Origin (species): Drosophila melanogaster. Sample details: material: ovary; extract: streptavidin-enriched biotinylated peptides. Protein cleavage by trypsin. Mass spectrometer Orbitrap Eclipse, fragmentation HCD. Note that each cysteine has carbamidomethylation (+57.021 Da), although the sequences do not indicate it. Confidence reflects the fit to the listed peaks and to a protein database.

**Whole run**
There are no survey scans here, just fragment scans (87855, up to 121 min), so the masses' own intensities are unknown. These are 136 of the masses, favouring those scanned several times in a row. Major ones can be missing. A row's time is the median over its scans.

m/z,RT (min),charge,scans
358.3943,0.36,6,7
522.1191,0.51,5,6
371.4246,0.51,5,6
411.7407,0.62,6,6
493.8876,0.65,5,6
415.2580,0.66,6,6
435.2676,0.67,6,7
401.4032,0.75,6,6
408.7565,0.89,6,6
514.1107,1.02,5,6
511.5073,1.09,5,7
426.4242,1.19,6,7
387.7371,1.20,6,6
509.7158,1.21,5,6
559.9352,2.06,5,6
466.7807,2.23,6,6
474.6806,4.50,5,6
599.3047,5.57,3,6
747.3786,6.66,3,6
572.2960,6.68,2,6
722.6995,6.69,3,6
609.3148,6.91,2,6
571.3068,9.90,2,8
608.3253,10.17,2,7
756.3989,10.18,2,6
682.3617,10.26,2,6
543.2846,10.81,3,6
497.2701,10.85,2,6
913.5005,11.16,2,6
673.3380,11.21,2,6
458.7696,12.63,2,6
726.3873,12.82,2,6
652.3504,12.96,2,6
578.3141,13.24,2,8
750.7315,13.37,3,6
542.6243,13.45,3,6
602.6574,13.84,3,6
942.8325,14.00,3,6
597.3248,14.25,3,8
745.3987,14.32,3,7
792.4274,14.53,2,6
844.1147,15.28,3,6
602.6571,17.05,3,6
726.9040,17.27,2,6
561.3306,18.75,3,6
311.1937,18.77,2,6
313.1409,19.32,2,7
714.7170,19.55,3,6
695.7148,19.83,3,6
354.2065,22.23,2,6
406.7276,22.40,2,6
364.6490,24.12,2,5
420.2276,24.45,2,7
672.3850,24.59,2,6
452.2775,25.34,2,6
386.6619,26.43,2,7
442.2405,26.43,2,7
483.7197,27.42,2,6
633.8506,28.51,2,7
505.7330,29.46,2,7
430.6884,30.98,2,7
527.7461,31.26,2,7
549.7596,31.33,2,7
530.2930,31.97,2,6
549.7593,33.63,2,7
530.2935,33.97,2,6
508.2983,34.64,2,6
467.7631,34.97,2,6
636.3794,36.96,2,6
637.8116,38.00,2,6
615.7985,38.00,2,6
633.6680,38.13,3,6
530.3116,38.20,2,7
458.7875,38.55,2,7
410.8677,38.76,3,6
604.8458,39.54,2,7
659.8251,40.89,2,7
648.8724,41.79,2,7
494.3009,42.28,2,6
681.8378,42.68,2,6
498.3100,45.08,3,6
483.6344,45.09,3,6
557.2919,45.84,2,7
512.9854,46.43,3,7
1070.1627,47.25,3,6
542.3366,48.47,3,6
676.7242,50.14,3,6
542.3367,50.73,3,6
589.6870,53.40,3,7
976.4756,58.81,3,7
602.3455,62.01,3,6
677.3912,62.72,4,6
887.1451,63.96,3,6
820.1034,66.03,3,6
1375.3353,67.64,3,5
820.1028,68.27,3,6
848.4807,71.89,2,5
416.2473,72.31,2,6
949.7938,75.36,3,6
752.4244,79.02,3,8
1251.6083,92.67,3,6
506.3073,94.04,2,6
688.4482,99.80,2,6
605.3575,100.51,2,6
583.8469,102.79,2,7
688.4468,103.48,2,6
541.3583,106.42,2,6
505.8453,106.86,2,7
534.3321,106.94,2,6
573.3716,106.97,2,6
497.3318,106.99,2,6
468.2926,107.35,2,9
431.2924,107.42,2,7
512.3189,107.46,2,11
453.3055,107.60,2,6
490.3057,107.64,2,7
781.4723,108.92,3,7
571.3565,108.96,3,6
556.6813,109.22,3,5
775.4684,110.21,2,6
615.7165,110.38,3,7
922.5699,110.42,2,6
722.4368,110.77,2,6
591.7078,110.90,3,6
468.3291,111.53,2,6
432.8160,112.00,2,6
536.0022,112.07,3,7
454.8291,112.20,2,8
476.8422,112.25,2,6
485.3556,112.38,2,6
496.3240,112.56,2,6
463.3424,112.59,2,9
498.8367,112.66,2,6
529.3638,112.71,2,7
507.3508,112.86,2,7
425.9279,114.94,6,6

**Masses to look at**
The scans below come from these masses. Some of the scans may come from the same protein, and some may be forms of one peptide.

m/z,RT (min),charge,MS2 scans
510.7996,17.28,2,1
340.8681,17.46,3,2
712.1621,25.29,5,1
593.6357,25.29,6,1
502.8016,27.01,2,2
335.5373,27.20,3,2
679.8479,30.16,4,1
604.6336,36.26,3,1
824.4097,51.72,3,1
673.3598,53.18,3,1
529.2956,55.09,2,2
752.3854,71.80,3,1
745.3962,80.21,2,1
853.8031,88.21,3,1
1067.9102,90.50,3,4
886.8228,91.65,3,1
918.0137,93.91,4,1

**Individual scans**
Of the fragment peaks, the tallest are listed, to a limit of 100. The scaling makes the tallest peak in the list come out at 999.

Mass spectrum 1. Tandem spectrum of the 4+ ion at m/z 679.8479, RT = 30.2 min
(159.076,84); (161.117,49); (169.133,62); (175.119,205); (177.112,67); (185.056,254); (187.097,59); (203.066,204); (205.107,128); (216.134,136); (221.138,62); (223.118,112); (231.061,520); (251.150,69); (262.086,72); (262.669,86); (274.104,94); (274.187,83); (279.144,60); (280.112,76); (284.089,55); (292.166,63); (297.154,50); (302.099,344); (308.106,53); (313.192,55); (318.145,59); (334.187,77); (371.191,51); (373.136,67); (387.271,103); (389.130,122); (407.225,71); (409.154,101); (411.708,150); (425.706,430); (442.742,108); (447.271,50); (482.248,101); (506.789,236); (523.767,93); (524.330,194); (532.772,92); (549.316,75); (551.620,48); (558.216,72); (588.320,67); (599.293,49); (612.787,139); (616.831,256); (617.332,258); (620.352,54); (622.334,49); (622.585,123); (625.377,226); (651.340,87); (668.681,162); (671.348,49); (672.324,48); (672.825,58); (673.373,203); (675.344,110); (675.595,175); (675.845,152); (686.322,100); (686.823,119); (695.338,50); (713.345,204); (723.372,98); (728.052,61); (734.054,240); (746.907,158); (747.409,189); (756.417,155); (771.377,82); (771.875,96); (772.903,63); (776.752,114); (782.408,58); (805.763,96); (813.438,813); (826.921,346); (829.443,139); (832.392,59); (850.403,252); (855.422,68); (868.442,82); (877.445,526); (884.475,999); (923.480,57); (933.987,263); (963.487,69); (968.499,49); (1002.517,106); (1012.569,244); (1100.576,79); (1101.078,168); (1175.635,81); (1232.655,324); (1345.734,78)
Matches: {"DDASKPVHLTCFIGYKAGMTHIVR": "high, 99%"}
Source protein: Large ribosomal subunit protein uL3 (RpL3, O16797)
Identified fragments:
mz,ion
159.076,internal-AS
175.119,y1
203.066,a2
216.134,internal-SK
231.061,b2
251.150,internal-HL
262.086,internal-TC
262.669,y4++
274.104,a3
274.187,y2
280.112,internal-CF-CO
284.089,b3-H2O
292.166,internal-YK
302.099,b3
308.106,internal-CF
313.192,y5++
334.187,internal-PVH
387.271,y3
389.130,b4
407.225,y7++
409.154,internal-TCF
425.706,b8++
442.742,y8++
447.271,internal-PVHL
482.248,b9++
506.789,y9++
523.767,b10-H2O++
524.330,y4
532.772,b10++
551.620,y14+++
588.320,y10++
612.787,b11++
616.831,y11++
617.332,y11++ isotope
622.334,y22++++
622.585,y22++++ isotope
625.377,y5
668.681,y17+++
673.373,y12++
675.344,precursor-H2O++++
675.595,precursor-NH3++++
675.845,precursor-NH3++++ isotope
686.322,b12++
686.823,b12++ isotope
695.338,b7-H2O
713.345,b7
734.054,y19+++
746.907,y13++
747.409,y13++ isotope
756.417,y6
771.377,b14++
771.875,b14++ isotope
776.752,y20+++
805.763,y21+++
813.438,y7
826.921,y14++
829.443,y22+++
832.392,b8-H2O
850.403,b8
868.442,y15-H2O++
877.445,y15++
884.475,y8
933.987,y16++
963.487,b9
1002.517,y17++
1012.569,y9
1100.576,y19++
1101.078,y19++ isotope
1175.635,y10
1232.655,y11
1345.734,y12

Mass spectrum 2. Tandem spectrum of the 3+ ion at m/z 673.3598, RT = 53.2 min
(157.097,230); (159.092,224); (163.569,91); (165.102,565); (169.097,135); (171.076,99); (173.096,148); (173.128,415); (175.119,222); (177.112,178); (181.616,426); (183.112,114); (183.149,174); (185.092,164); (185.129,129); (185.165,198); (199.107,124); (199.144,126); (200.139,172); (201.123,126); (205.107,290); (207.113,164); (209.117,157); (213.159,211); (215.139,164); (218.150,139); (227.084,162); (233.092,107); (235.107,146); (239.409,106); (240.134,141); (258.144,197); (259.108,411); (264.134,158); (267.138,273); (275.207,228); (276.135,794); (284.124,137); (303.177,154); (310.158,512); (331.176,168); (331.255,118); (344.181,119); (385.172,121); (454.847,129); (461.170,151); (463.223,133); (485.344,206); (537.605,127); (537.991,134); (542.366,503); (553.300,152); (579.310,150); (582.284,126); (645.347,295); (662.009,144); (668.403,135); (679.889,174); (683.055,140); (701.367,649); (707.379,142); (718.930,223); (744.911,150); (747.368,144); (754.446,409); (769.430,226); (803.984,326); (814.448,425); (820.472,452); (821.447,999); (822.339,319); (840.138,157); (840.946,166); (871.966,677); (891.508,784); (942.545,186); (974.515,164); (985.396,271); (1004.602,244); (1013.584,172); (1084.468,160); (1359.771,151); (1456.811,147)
Matches: {"FQTPADK[Biotin]LAFMGPLKK": "fairly high, 90%"}
Source protein: Large ribosomal subunit protein uL3 (RpL3, O16797)
Identified fragments:
mz,ion
259.108,b2-NH3
275.207,y2
276.135,b2
284.124,internal-PAD
385.172,internal-TPAD
485.344,y4
542.366,y5
679.889,y10++
820.472,y7
821.447,y13++
871.966,y14++
891.508,y8
1004.602,y9

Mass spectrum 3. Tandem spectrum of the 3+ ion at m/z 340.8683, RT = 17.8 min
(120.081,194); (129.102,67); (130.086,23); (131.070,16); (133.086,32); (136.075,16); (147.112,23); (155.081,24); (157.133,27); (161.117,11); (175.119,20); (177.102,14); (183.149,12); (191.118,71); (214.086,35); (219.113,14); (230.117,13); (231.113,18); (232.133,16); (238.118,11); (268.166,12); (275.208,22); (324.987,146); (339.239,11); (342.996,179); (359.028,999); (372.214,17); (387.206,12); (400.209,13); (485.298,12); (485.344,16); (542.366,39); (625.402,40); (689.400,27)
Relative to scan 2, this peptide measures about 997.47 Da lighter. The peaks in common include scan 2's y2, y4 and y5.
Matches: {"LAFM[Oxidation]GPLKK": "high, 99%"}
Source protein: Large ribosomal subunit protein uL3 (RpL3, O16797)
Identified fragments:
mz,ion
120.081,immonium F
129.102,y1-H2O
130.086,y1-NH3
147.112,y1
157.133,a2
275.208,y2
485.344,y4
542.366,y5
625.402,y6-CH4SO
689.400,y6

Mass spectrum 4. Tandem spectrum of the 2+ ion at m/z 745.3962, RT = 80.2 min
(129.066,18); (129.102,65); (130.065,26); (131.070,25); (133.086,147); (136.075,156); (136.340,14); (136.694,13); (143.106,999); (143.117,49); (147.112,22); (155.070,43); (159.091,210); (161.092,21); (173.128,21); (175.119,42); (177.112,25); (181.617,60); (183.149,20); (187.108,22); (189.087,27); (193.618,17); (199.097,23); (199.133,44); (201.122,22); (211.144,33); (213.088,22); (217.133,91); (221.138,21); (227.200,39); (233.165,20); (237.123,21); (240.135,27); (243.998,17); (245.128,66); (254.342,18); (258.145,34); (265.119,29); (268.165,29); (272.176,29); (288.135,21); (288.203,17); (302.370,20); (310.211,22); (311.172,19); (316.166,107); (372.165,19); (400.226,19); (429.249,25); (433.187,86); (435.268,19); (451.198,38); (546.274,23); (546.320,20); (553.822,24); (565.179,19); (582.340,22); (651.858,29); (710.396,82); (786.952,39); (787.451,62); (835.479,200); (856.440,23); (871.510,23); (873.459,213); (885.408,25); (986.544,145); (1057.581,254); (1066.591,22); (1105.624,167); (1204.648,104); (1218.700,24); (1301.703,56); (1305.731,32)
Matches: {"TSPFALYQFFLR": "high, 99%"}
Source protein: Tyrosine--tRNA ligase, mitochondrial (TyrRS-m, Q9W107)
Identified fragments:
mz,ion
136.075,immonium Y
161.092,a2
175.119,y1
189.087,b2
258.145,a3
288.203,y2
316.166,internal-PFA
429.249,internal-PFAL
435.268,y3
582.340,y4
710.396,y5
856.440,y6-NH3
873.459,y6
986.544,y7
1057.581,y8
1204.648,y9
1301.703,y10

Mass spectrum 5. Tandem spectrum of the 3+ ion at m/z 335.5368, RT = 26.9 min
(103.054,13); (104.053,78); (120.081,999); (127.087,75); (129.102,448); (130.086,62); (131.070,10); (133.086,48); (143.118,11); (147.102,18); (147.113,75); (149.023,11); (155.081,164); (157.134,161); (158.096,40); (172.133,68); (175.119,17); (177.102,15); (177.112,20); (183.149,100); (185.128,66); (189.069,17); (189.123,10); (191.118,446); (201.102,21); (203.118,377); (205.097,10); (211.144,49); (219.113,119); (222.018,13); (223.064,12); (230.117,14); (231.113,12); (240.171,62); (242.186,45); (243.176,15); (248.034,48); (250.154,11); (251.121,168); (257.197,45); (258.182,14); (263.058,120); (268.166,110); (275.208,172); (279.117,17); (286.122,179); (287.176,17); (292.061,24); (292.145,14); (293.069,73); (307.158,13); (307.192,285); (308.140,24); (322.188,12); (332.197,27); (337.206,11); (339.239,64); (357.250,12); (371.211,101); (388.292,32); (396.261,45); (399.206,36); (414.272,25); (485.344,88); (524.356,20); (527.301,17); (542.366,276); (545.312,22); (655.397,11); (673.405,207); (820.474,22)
Relative to scan 3, this peptide measures about 15.99 Da lighter. Recurring here: that scan's y1, y2, y4 and y5. Moved by the same mass: that scan's y6 to 673.405.
Matches: {"LAFMGPLKK": "high, 99%"}
Source protein: Large ribosomal subunit protein uL3 (RpL3, O16797)
Identified fragments:
mz,ion
104.053,immonium M
120.081,immonium F
129.102,y1-H2O
130.086,y1-NH3
147.113,y1
157.134,a2
185.128,b2
243.176,y4++
257.197,y2-H2O
258.182,y2-NH3
268.166,internal-GPL
275.208,y2
286.122,internal-MGP
332.197,b3
337.206,y6++
339.239,internal-PLK
388.292,y3
396.261,internal-GPLK
399.206,internal-MGPL
485.344,y4
542.366,y5
673.405,y6
820.474,y7

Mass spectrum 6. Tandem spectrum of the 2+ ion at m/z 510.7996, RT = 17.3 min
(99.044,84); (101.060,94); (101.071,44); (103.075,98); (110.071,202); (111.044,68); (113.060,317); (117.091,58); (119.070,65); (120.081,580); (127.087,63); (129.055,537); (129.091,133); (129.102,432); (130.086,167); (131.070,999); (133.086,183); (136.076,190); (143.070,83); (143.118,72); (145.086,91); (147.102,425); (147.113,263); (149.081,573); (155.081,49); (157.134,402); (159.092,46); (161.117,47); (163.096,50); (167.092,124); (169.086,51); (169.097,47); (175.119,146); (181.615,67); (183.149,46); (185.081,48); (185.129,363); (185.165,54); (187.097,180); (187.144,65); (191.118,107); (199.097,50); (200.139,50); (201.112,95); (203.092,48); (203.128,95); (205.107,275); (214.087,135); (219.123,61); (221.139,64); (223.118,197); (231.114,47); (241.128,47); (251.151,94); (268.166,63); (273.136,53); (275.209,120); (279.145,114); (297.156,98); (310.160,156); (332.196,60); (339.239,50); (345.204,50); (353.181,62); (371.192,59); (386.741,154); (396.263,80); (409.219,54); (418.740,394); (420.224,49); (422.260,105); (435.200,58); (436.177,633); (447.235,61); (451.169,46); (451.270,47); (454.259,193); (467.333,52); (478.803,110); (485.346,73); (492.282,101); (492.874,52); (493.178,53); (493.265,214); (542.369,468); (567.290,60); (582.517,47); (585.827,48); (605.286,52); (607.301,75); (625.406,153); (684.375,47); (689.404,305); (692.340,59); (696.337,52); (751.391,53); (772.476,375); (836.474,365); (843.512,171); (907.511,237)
The same neutral mass as scan 3, at another charge and at about the same time. Recurring here: that scan's y1, y2, y4, y5 and y6.
Matches: {"LAFM[Oxidation]GPLKK": "high, 99%"}
Source protein: Large ribosomal subunit protein uL3 (RpL3, O16797)
Identified fragments:
mz,ion
120.081,immonium F
129.102,y1-H2O
130.086,y1-NH3
147.113,y1
157.134,a2
185.129,b2
268.166,internal-GPL
275.209,y2
332.196,b3
339.239,internal-PLK
345.204,y6++
386.741,y7-CH4SO++
396.263,internal-GPLK
418.740,y7++
422.260,y8-CH4SO++
454.259,y8++
467.333,y4-H2O
478.803,precursor-CH4SO++
485.346,y4
542.369,y5
625.406,y6-CH4SO
689.404,y6
772.476,y7-CH4SO
836.474,y7
843.512,y8-CH4SO
907.511,y8

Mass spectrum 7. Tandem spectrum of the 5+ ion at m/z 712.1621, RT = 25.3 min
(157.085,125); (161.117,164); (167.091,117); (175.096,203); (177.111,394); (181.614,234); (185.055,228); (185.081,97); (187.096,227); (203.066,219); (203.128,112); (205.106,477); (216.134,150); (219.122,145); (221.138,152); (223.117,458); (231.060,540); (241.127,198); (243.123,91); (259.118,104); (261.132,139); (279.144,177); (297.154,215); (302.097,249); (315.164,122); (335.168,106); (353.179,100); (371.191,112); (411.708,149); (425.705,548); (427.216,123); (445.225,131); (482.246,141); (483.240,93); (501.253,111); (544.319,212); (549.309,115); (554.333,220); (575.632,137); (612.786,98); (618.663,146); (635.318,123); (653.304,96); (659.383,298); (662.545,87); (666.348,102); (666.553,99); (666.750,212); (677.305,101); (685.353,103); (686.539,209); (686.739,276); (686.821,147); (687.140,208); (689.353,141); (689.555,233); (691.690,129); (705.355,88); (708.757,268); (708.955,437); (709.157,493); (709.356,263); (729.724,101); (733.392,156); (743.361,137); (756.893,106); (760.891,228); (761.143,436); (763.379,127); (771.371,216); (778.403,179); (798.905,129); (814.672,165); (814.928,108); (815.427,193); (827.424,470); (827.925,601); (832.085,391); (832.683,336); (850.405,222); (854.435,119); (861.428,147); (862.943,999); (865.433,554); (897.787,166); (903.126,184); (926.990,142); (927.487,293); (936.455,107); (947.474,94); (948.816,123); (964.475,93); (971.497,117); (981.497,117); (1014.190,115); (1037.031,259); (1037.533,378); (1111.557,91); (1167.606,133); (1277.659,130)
Relative to scan 1, the neutral mass is about 840.41 Da heavier. Recurring here: that scan's b2, b3, b8, b8++, b9++, b11++ and b14++. Shifted by that mass, divided by the ion's charge: that scan's y5++ to 733.392 (y13++ here), y7++ to 827.424 (y15++ here), y8++ to 862.943 (y16++ here), y9++ to 926.990 (y17++ here), y11++ to 1037.031 (y19++ here).
Matches: {"DDASKPVHLTCFIGYKAGMTHIVREADRPGSK": "fairly high, 90%"}
Source protein: Large ribosomal subunit protein uL3 (RpL3, O16797)
Identified fragments:
mz,ion
203.066,a2
216.134,y2-H2O
231.060,b2
259.118,b5++
302.097,b3
371.191,y4-NH3
425.705,b8++
482.246,b9++
544.319,y5
575.632,y16+++
612.786,b11++
635.318,b17+++
691.690,y19+++
708.757,precursor-NH3^5
708.955,precursor-NH3^5 isotope
709.157,precursor-NH3^5 2nd isotope
709.356,precursor-NH3^5 3rd isotope
733.392,y13++
771.371,b14++
778.403,y21+++
798.905,y14++
827.424,y15++
827.925,y15++ isotope
850.405,b8
854.435,y16-NH3++
862.943,y16++
865.433,y23+++
903.126,y24+++
926.990,y17++
927.487,y17++ isotope
948.816,y25+++
1014.190,y27+++
1037.031,y19++
1037.533,y19++ isotope

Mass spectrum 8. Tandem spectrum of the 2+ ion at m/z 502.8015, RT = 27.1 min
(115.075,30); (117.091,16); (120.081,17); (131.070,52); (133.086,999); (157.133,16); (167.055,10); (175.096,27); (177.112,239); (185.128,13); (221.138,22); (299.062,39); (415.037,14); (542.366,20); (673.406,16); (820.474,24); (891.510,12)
The same neutral mass as scan 5, at another charge and at about the same time. Recurring here: that scan's b2, y5, y6 and y7.
Matches: {"LAFMGPLKK": "fairly high, 90%"}
Source protein: Large ribosomal subunit protein uL3 (RpL3, O16797)
Identified fragments:
mz,ion
120.081,immonium F
157.133,a2
185.128,b2
542.366,y5
673.406,y6
820.474,y7
891.510,y8

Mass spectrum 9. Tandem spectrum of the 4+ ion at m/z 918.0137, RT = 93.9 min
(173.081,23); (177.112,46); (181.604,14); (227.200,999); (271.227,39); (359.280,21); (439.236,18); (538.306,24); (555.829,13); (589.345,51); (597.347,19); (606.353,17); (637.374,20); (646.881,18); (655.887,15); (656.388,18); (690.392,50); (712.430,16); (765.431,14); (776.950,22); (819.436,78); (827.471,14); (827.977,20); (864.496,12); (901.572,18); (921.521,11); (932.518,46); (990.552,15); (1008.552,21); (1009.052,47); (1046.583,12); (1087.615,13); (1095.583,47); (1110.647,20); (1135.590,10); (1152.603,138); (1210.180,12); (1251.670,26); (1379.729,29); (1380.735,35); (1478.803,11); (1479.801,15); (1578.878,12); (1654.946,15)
Matches: {"INKKEVVEAVTVLETPPMIVVGAVGYIETPFGLR": "fairly high, 90%"}
Source protein: Large ribosomal subunit protein uL3 (RpL3, O16797)
Identified fragments:
mz,ion
439.236,internal-PPMI
538.306,internal-PPMIV
555.829,b10++
589.345,y5
597.347,b11-H2O++
606.353,b11++
637.374,internal-PPMIVV
646.881,b12-H2O++
655.887,b12++
656.388,b12++ isotope
690.392,y6
712.430,b6
776.950,b14++
819.436,y7
827.471,b15++
827.977,b15++ isotope
932.518,y8
1008.552,y19++
1009.052,y19++ isotope
1046.583,b19++
1087.615,b20-NH3++
1095.583,y9
1110.647,b10
1152.603,y10
1251.670,y11
1379.729,y13
1380.735,y13 isotope
1478.803,y14
1479.801,y14 isotope

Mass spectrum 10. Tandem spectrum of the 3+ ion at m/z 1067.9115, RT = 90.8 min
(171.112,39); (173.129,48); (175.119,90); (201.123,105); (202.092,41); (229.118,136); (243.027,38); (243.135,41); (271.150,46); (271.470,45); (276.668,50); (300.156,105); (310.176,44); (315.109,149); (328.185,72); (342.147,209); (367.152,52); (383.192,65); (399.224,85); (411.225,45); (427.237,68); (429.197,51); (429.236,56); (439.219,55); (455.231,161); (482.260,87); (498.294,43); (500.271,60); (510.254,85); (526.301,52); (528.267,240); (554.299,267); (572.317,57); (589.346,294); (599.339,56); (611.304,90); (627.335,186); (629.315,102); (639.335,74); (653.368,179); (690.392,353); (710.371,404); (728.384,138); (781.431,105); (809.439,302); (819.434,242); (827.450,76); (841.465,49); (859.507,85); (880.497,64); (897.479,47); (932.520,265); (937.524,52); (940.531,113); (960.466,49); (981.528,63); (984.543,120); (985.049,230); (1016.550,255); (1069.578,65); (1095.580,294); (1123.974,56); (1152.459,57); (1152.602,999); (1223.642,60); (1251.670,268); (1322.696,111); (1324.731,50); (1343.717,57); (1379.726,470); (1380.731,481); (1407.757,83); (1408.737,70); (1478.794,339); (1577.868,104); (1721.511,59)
Against scan 9, this peptide measures about 467.31 Da lighter. Recurring here: scan 9's y6, y7, y8, y9, y10, y11, y13 and y14.
Matches: {"EVVEAVTVLETPPM[Oxidation]IVVGAVGYIETPFGLR": "high, 99%"}
Source protein: Large ribosomal subunit protein uL3 (RpL3, O16797)
Identified fragments:
mz,ion
171.112,internal-AV
175.119,y1
201.123,a2
229.118,b2
243.135,internal-LE
300.156,internal-VEA
310.176,b3-H2O
328.185,b3
342.147,internal-PPM[Oxidation]
399.224,internal-VVEA
439.219,b4-H2O
455.231,internal-PPM[Oxidation]I
500.271,a5
510.254,b5-H2O
528.267,b5
554.299,internal-PPM[Oxidation]IV
572.317,y5-NH3
589.346,y5
599.339,a6
627.335,b6
653.368,internal-PPM[Oxidation]IVV
690.392,y6
710.371,b7-H2O
728.384,b7
809.439,b8-H2O
819.434,y7
827.450,b8
932.520,y8
940.531,b9
984.543,y19-CH4SO++
985.049,y19-CH4SO++ isotope
1016.550,y19++
1069.578,b10
1095.580,y9
1152.602,y10
1251.670,y11
1379.726,y13
1380.731,y13 isotope
1478.794,y14
1577.868,y15

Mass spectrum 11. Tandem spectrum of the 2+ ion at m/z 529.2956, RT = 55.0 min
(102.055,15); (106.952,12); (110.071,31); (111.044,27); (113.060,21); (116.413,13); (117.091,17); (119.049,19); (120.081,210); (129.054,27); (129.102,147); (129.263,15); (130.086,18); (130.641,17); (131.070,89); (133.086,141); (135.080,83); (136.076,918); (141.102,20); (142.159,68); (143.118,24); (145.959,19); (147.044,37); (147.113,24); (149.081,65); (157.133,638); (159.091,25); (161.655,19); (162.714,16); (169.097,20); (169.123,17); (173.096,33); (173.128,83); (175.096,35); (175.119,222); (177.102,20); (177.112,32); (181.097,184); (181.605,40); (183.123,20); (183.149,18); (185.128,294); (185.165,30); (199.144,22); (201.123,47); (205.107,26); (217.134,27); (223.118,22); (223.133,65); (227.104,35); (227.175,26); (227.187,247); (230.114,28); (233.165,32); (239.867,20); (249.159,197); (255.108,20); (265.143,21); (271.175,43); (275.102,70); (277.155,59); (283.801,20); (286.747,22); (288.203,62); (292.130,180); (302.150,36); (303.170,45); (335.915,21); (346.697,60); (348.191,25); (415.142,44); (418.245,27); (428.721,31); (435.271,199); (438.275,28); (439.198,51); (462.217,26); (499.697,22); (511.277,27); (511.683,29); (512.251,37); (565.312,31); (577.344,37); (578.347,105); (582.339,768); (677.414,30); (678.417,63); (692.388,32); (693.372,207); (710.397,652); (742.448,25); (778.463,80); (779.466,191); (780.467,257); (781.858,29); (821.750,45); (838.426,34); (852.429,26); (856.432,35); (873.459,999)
Relative to scan 4, this peptide measures about 432.20 Da lighter. Shared peaks include scan 4's y1, y2, y3, y4, y5 and y6.
Matches: {"ALYQFFLR": "high, 99%"}
Source protein: Tyrosine--tRNA ligase, mitochondrial (TyrRS-m, Q9W107)
Identified fragments:
mz,ion
120.081,immonium F
136.076,immonium Y
157.133,a2
175.119,y1
185.128,b2
249.159,internal-LY-CO
271.175,y2-NH3
277.155,internal-LY
288.203,y2
292.130,internal-YQ
348.191,b3
418.245,y3-NH3
428.721,y6-NH3++
435.271,y3
439.198,internal-YQF
565.312,y4-NH3
582.339,y4
693.372,y5-NH3
710.397,y5
856.432,y6-NH3
873.459,y6

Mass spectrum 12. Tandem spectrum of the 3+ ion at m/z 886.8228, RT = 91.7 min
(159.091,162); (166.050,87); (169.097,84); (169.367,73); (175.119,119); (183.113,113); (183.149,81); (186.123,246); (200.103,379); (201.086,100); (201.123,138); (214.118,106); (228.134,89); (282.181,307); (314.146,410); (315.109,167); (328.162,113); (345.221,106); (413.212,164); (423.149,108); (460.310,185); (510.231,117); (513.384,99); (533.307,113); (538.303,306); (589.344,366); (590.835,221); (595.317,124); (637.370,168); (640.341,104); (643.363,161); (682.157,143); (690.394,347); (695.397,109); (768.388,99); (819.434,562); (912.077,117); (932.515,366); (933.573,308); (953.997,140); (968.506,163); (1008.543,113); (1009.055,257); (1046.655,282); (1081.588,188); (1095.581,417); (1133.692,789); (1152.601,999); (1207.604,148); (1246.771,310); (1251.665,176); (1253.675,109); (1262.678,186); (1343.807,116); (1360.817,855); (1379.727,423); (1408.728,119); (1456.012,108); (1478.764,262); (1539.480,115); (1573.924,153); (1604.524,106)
Compared with scan 9, this peptide measures about 1010.58 Da lighter. Recurring here: that scan's y6, y7, y8, y9, y10, y11, y13 and y19++.
Matches: {"VTVLETPPMIVVGAVGYIETPFGLR": "high, 99%"}
Source protein: Large ribosomal subunit protein uL3 (RpL3, O16797)
Identified fragments:
mz,ion
175.119,y1
183.113,b2-H2O
201.123,b2
228.134,internal-VGA
282.181,b3-H2O
345.221,y3
538.303,internal-PPMIV
589.344,y5
637.370,internal-PPMIVV
643.363,b6
690.394,y6
819.434,y7
932.515,y8
968.506,b9
1008.543,y19++
1081.588,b10
1095.581,y9
1152.601,y10
1251.665,y11
1379.727,y13

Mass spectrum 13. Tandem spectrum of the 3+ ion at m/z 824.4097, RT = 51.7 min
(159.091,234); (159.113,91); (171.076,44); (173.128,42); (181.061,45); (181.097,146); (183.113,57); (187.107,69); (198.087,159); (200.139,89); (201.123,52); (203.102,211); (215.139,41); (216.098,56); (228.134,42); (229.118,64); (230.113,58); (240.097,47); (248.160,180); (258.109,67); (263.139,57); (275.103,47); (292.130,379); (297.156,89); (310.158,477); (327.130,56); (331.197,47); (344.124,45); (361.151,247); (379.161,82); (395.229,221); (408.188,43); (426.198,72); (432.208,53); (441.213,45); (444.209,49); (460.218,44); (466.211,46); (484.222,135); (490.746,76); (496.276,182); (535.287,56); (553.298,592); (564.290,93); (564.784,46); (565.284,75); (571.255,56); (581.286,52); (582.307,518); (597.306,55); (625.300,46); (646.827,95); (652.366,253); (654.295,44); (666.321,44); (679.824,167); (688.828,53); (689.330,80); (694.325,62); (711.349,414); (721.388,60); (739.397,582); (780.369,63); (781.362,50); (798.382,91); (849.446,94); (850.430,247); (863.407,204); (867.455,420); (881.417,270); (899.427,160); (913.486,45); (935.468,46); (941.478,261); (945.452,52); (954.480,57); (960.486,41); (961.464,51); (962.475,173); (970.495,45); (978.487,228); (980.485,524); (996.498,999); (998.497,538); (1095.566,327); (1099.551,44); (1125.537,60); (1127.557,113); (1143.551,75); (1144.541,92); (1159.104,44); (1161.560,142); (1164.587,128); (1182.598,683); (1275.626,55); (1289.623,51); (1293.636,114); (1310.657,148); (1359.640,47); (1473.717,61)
Matches: {"NLK[Biotin]ESTVYQSVEQSVGTFTK": "fairly high, 90%"}
Source protein: Uncharacterized protein, isoform O (BcDNA:RH27395, A0A0B4K897)
Identified fragments:
mz,ion
159.113,internal-SV-CO
173.128,internal-TV-CO
183.113,internal-TV-H2O
187.107,internal-SV
198.087,internal-QS-H2O
200.139,a2
201.123,internal-TV
216.098,internal-QS
228.134,b2
229.118,internal-VE
230.113,internal-EQ-CO
240.097,internal-EQ-H2O
248.160,y2
258.109,internal-EQ
263.139,internal-VY
292.130,internal-YQ
361.151,internal-YQS-H2O
379.161,internal-YQS
395.229,y3
441.213,b6-H2O++
444.209,internal-QSVE
466.211,internal-K[Biotin]E-H2O
484.222,internal-K[Biotin]E
490.746,b7-H2O++
496.276,y4
535.287,y5-H2O
553.298,y5
564.290,b3-H2O
565.284,b3-NH3
571.255,internal-K[Biotin]ES
581.286,b8++
582.307,b3
597.306,internal-LK[Biotin]E
646.827,y12-H2O++
652.366,y6
679.824,b10-H2O++
688.828,b10++
689.330,b10++ isotope
694.325,b4-NH3
711.349,b4
721.388,y7-H2O
739.397,y7
780.369,b5-H2O
798.382,b5
849.446,y8-H2O
850.430,y8-NH3
867.455,y8
881.417,b6-H2O
899.427,b6
945.452,y17++
970.495,a7
978.487,y9-H2O
980.485,b7-H2O
996.498,y9
998.497,b7
1095.566,y10
1143.551,b8-H2O
1144.541,b8-NH3
1161.560,b8
1164.587,y11-H2O
1182.598,y11
1289.623,b9
1293.636,y12-NH3
1310.657,y12
1473.717,y13

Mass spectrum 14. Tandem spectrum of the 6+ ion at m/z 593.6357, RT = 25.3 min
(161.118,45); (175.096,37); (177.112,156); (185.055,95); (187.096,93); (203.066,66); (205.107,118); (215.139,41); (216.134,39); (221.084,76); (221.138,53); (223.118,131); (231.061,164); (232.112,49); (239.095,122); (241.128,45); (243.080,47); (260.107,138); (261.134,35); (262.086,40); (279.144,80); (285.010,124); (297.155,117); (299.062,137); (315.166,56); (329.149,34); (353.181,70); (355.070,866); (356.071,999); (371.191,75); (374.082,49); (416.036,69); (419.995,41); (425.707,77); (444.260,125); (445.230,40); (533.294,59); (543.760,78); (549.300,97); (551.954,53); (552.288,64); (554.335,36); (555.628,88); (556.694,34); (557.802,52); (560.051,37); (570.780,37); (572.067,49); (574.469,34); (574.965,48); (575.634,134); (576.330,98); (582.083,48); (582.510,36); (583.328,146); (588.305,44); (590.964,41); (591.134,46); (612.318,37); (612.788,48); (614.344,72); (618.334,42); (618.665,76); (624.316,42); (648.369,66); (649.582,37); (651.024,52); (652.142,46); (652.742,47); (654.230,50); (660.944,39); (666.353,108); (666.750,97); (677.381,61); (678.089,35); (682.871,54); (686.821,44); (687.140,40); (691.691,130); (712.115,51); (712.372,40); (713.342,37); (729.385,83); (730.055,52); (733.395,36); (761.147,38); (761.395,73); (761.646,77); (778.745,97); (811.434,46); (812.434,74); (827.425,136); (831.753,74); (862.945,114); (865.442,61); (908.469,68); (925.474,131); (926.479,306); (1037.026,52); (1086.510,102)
Same neutral mass as scan 7, in a different charge state and at about the same time. The peaks in common include scan 7's b11++, y13++, y15++, y16++, y16+++, y19++, y19+++ and y23+++.
Matches: {"DDASKPVHLTCFIGYKAGMTHIVREADRPGSK": "fairly high, 90%"}
Source protein: Large ribosomal subunit protein uL3 (RpL3, O16797)
Identified fragments:
mz,ion
203.066,a2
216.134,y2-H2O
231.061,b2
371.191,y4-NH3
425.707,b8++
551.954,y15+++
552.288,y15+++ isotope
557.802,y10++
575.634,y16+++
612.788,b11++
614.344,y11++
618.334,y17+++
618.665,y17+++ isotope
682.871,y12++
691.691,y19+++
712.372,y7-H2O
713.342,b7
729.385,y20+++
733.395,y13++
827.425,y15++
831.753,y22+++
862.945,y16++
865.442,y23+++
1037.026,y19++

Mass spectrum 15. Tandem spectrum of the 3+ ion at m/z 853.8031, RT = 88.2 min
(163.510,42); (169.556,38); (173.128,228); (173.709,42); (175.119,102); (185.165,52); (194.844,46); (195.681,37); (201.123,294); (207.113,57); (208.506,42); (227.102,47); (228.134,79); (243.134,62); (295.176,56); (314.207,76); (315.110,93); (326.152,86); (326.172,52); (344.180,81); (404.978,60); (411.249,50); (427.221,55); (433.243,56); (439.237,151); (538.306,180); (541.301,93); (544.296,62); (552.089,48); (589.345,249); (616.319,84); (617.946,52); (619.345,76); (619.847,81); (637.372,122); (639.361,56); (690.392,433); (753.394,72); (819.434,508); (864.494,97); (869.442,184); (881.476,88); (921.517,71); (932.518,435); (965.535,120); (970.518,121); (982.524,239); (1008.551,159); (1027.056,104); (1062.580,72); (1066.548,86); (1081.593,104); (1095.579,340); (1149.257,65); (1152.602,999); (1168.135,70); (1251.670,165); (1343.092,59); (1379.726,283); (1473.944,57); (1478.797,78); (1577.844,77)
Relative to scan 12, the neutral mass is about 99.06 Da lighter. The peaks in common include that scan's y6, y7, y8, y9, y10, y11, y13 and y19++. Shifted by that mass: that scan's b6 to 544.296 (b5 here), b9 to 869.442 (b8 here), b10 to 982.524 (b9 here).
Matches: {"TVLETPPMIVVGAVGYIETPFGLR": "high, 99%"}
Source protein: Large ribosomal subunit protein uL3 (RpL3, O16797)
Identified fragments:
mz,ion
173.128,a2
175.119,y1
201.123,b2
228.134,internal-VGA
243.134,internal-LE
295.176,y5++
314.207,b3
326.152,internal-PPM
326.172,internal-LET-H2O
344.180,internal-LET
433.243,internal-VGYI
439.237,internal-PPMI
538.306,internal-PPMIV
544.296,b5
589.345,y5
637.372,internal-PPMIVV
690.392,y6
819.434,y7
869.442,b8
932.518,y8
982.524,b9
1008.551,y19++
1081.593,b10
1095.579,y9
1152.602,y10
1251.670,y11
1379.726,y13
1478.797,y14

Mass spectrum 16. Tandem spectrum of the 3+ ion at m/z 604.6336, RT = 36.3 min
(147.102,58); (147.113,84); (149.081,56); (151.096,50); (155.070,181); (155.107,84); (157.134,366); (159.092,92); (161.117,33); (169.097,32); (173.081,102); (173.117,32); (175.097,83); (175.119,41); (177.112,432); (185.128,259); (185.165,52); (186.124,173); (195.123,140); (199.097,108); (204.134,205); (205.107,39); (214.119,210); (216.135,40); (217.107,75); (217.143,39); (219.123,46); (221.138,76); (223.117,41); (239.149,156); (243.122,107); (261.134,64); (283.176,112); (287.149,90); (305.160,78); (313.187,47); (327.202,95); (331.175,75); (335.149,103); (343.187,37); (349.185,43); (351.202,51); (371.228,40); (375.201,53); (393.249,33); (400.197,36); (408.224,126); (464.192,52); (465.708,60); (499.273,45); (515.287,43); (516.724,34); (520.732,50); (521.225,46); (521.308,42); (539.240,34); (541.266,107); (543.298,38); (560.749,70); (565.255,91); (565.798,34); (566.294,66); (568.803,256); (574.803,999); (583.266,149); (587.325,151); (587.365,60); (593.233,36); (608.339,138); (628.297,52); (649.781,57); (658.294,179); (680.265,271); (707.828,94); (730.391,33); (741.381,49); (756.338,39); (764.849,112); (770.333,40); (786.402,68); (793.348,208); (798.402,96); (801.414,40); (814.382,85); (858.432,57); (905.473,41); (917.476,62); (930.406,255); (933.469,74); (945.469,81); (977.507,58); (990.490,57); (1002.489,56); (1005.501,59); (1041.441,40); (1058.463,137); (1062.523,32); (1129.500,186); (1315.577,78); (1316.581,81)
Matches: {"ALVNVWAQHLSEECR": "high, 99%"}
Source protein: Large ribosomal subunit protein uL3 (RpL3, O16797)
Identified fragments:
mz,ion
157.134,a2
159.092,immonium W
175.119,y1
185.128,b2
313.187,internal-VNV
327.202,internal-LVN
335.149,y2
400.197,internal-NVW
464.192,y3
465.708,y7++
520.732,y8-H2O++
521.225,y8-NH3++
565.255,y9++
593.233,y4
649.781,y10-NH3++
658.294,y10++
680.265,y5
707.828,y11++
756.338,y12-NH3++
764.849,y12++
793.348,y6
814.382,y13++
930.406,y7
1041.441,y8-NH3
1058.463,y8
1129.500,y9
1315.577,y10
1316.581,y10 isotope

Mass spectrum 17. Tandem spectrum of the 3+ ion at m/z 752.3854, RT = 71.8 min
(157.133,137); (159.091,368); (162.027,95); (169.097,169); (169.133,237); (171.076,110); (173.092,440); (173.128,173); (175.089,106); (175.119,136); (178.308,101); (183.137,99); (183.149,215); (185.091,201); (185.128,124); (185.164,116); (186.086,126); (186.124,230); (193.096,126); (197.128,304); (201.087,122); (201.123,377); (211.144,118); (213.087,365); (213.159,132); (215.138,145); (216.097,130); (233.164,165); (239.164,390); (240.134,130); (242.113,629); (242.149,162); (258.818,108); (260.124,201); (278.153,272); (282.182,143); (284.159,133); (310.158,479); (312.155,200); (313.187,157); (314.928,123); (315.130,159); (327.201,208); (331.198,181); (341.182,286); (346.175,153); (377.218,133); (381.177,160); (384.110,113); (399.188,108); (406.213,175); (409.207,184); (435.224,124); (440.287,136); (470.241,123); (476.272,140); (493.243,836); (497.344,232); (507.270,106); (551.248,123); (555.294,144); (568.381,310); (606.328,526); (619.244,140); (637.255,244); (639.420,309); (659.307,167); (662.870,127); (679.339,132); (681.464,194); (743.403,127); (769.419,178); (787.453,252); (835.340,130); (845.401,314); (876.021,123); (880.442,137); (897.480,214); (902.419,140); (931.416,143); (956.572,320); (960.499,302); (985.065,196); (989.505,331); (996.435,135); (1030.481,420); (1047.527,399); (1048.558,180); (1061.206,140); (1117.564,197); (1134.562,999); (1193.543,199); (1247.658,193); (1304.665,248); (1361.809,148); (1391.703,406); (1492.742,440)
Matches: {"TASVFGSITSGISSK[Biotin]LSQMK": "fairly high, 90%"}
Source protein: Uncharacterized protein, isoform O (BcDNA:RH27395, A0A0B4K897)
Identified fragments:
mz,ion
173.092,b2
242.113,b3-H2O
260.124,b3
278.153,y2
341.182,b4-H2O
406.213,y3
493.243,y4
555.294,internal-SK[Biotin]L
606.328,y5
960.499,y6
989.505,b18++
1047.527,y7
1134.562,y8
1247.658,y9
1304.665,y10
1391.703,y11
1492.742,y12

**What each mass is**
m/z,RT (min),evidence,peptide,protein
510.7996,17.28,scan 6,LAFM[Oxidation]GPLKK,RpL3
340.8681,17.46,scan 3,LAFM[Oxidation]GPLKK,RpL3
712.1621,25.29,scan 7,DDASKPVHLTCFIGYKAGMTHIVREADRPGSK,RpL3
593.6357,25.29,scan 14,DDASKPVHLTCFIGYKAGMTHIVREADRPGSK,RpL3
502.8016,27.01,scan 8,LAFMGPLKK,RpL3
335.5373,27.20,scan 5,LAFMGPLKK,RpL3
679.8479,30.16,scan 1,DDASKPVHLTCFIGYKAGMTHIVR,RpL3
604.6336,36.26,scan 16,ALVNVWAQHLSEECR,RpL3
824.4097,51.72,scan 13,NLK[Biotin]ESTVYQSVEQSVGTFTK,"Uncharacterized protein, isoform O (A0A0B4K897)"
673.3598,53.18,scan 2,FQTPADK[Biotin]LAFMGPLKK,RpL3
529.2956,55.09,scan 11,ALYQFFLR,TyrRS-m
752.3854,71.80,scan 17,TASVFGSITSGISSK[Biotin]LSQMK,"Uncharacterized protein, isoform O (A0A0B4K897)"
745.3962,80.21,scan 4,TSPFALYQFFLR,TyrRS-m
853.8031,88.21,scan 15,TVLETPPMIVVGAVGYIETPFGLR,RpL3
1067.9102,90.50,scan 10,EVVEAVTVLETPPM[Oxidation]IVVGAVGYIETPFGLR,RpL3
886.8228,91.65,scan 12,VTVLETPPMIVVGAVGYIETPFGLR,RpL3
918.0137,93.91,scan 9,INKKEVVEAVTVLETPPMIVVGAVGYIETPFGLR,RpL3

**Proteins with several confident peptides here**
- Scans 1, 2, 3, 5, 6, 7, 8, 9, 10, 12, 14, 15 and 16: 9 peptides of Large ribosomal subunit protein uL3 (RpL3, O16797). These scans cover residues 35-115 and 379-394 of its 416 residues.
- Scans 4 and 11: 2 peptides of Tyrosine--tRNA ligase, mitochondrial (TyrRS-m, Q9W107). These scans cover residues 286-297 of its 464 residues.
- Scans 13 and 17: 2 peptides of Uncharacterized protein, isoform O (BcDNA:RH27395, A0A0B4K897). These scans cover residues 240-259 and 281-300 of its 369 residues.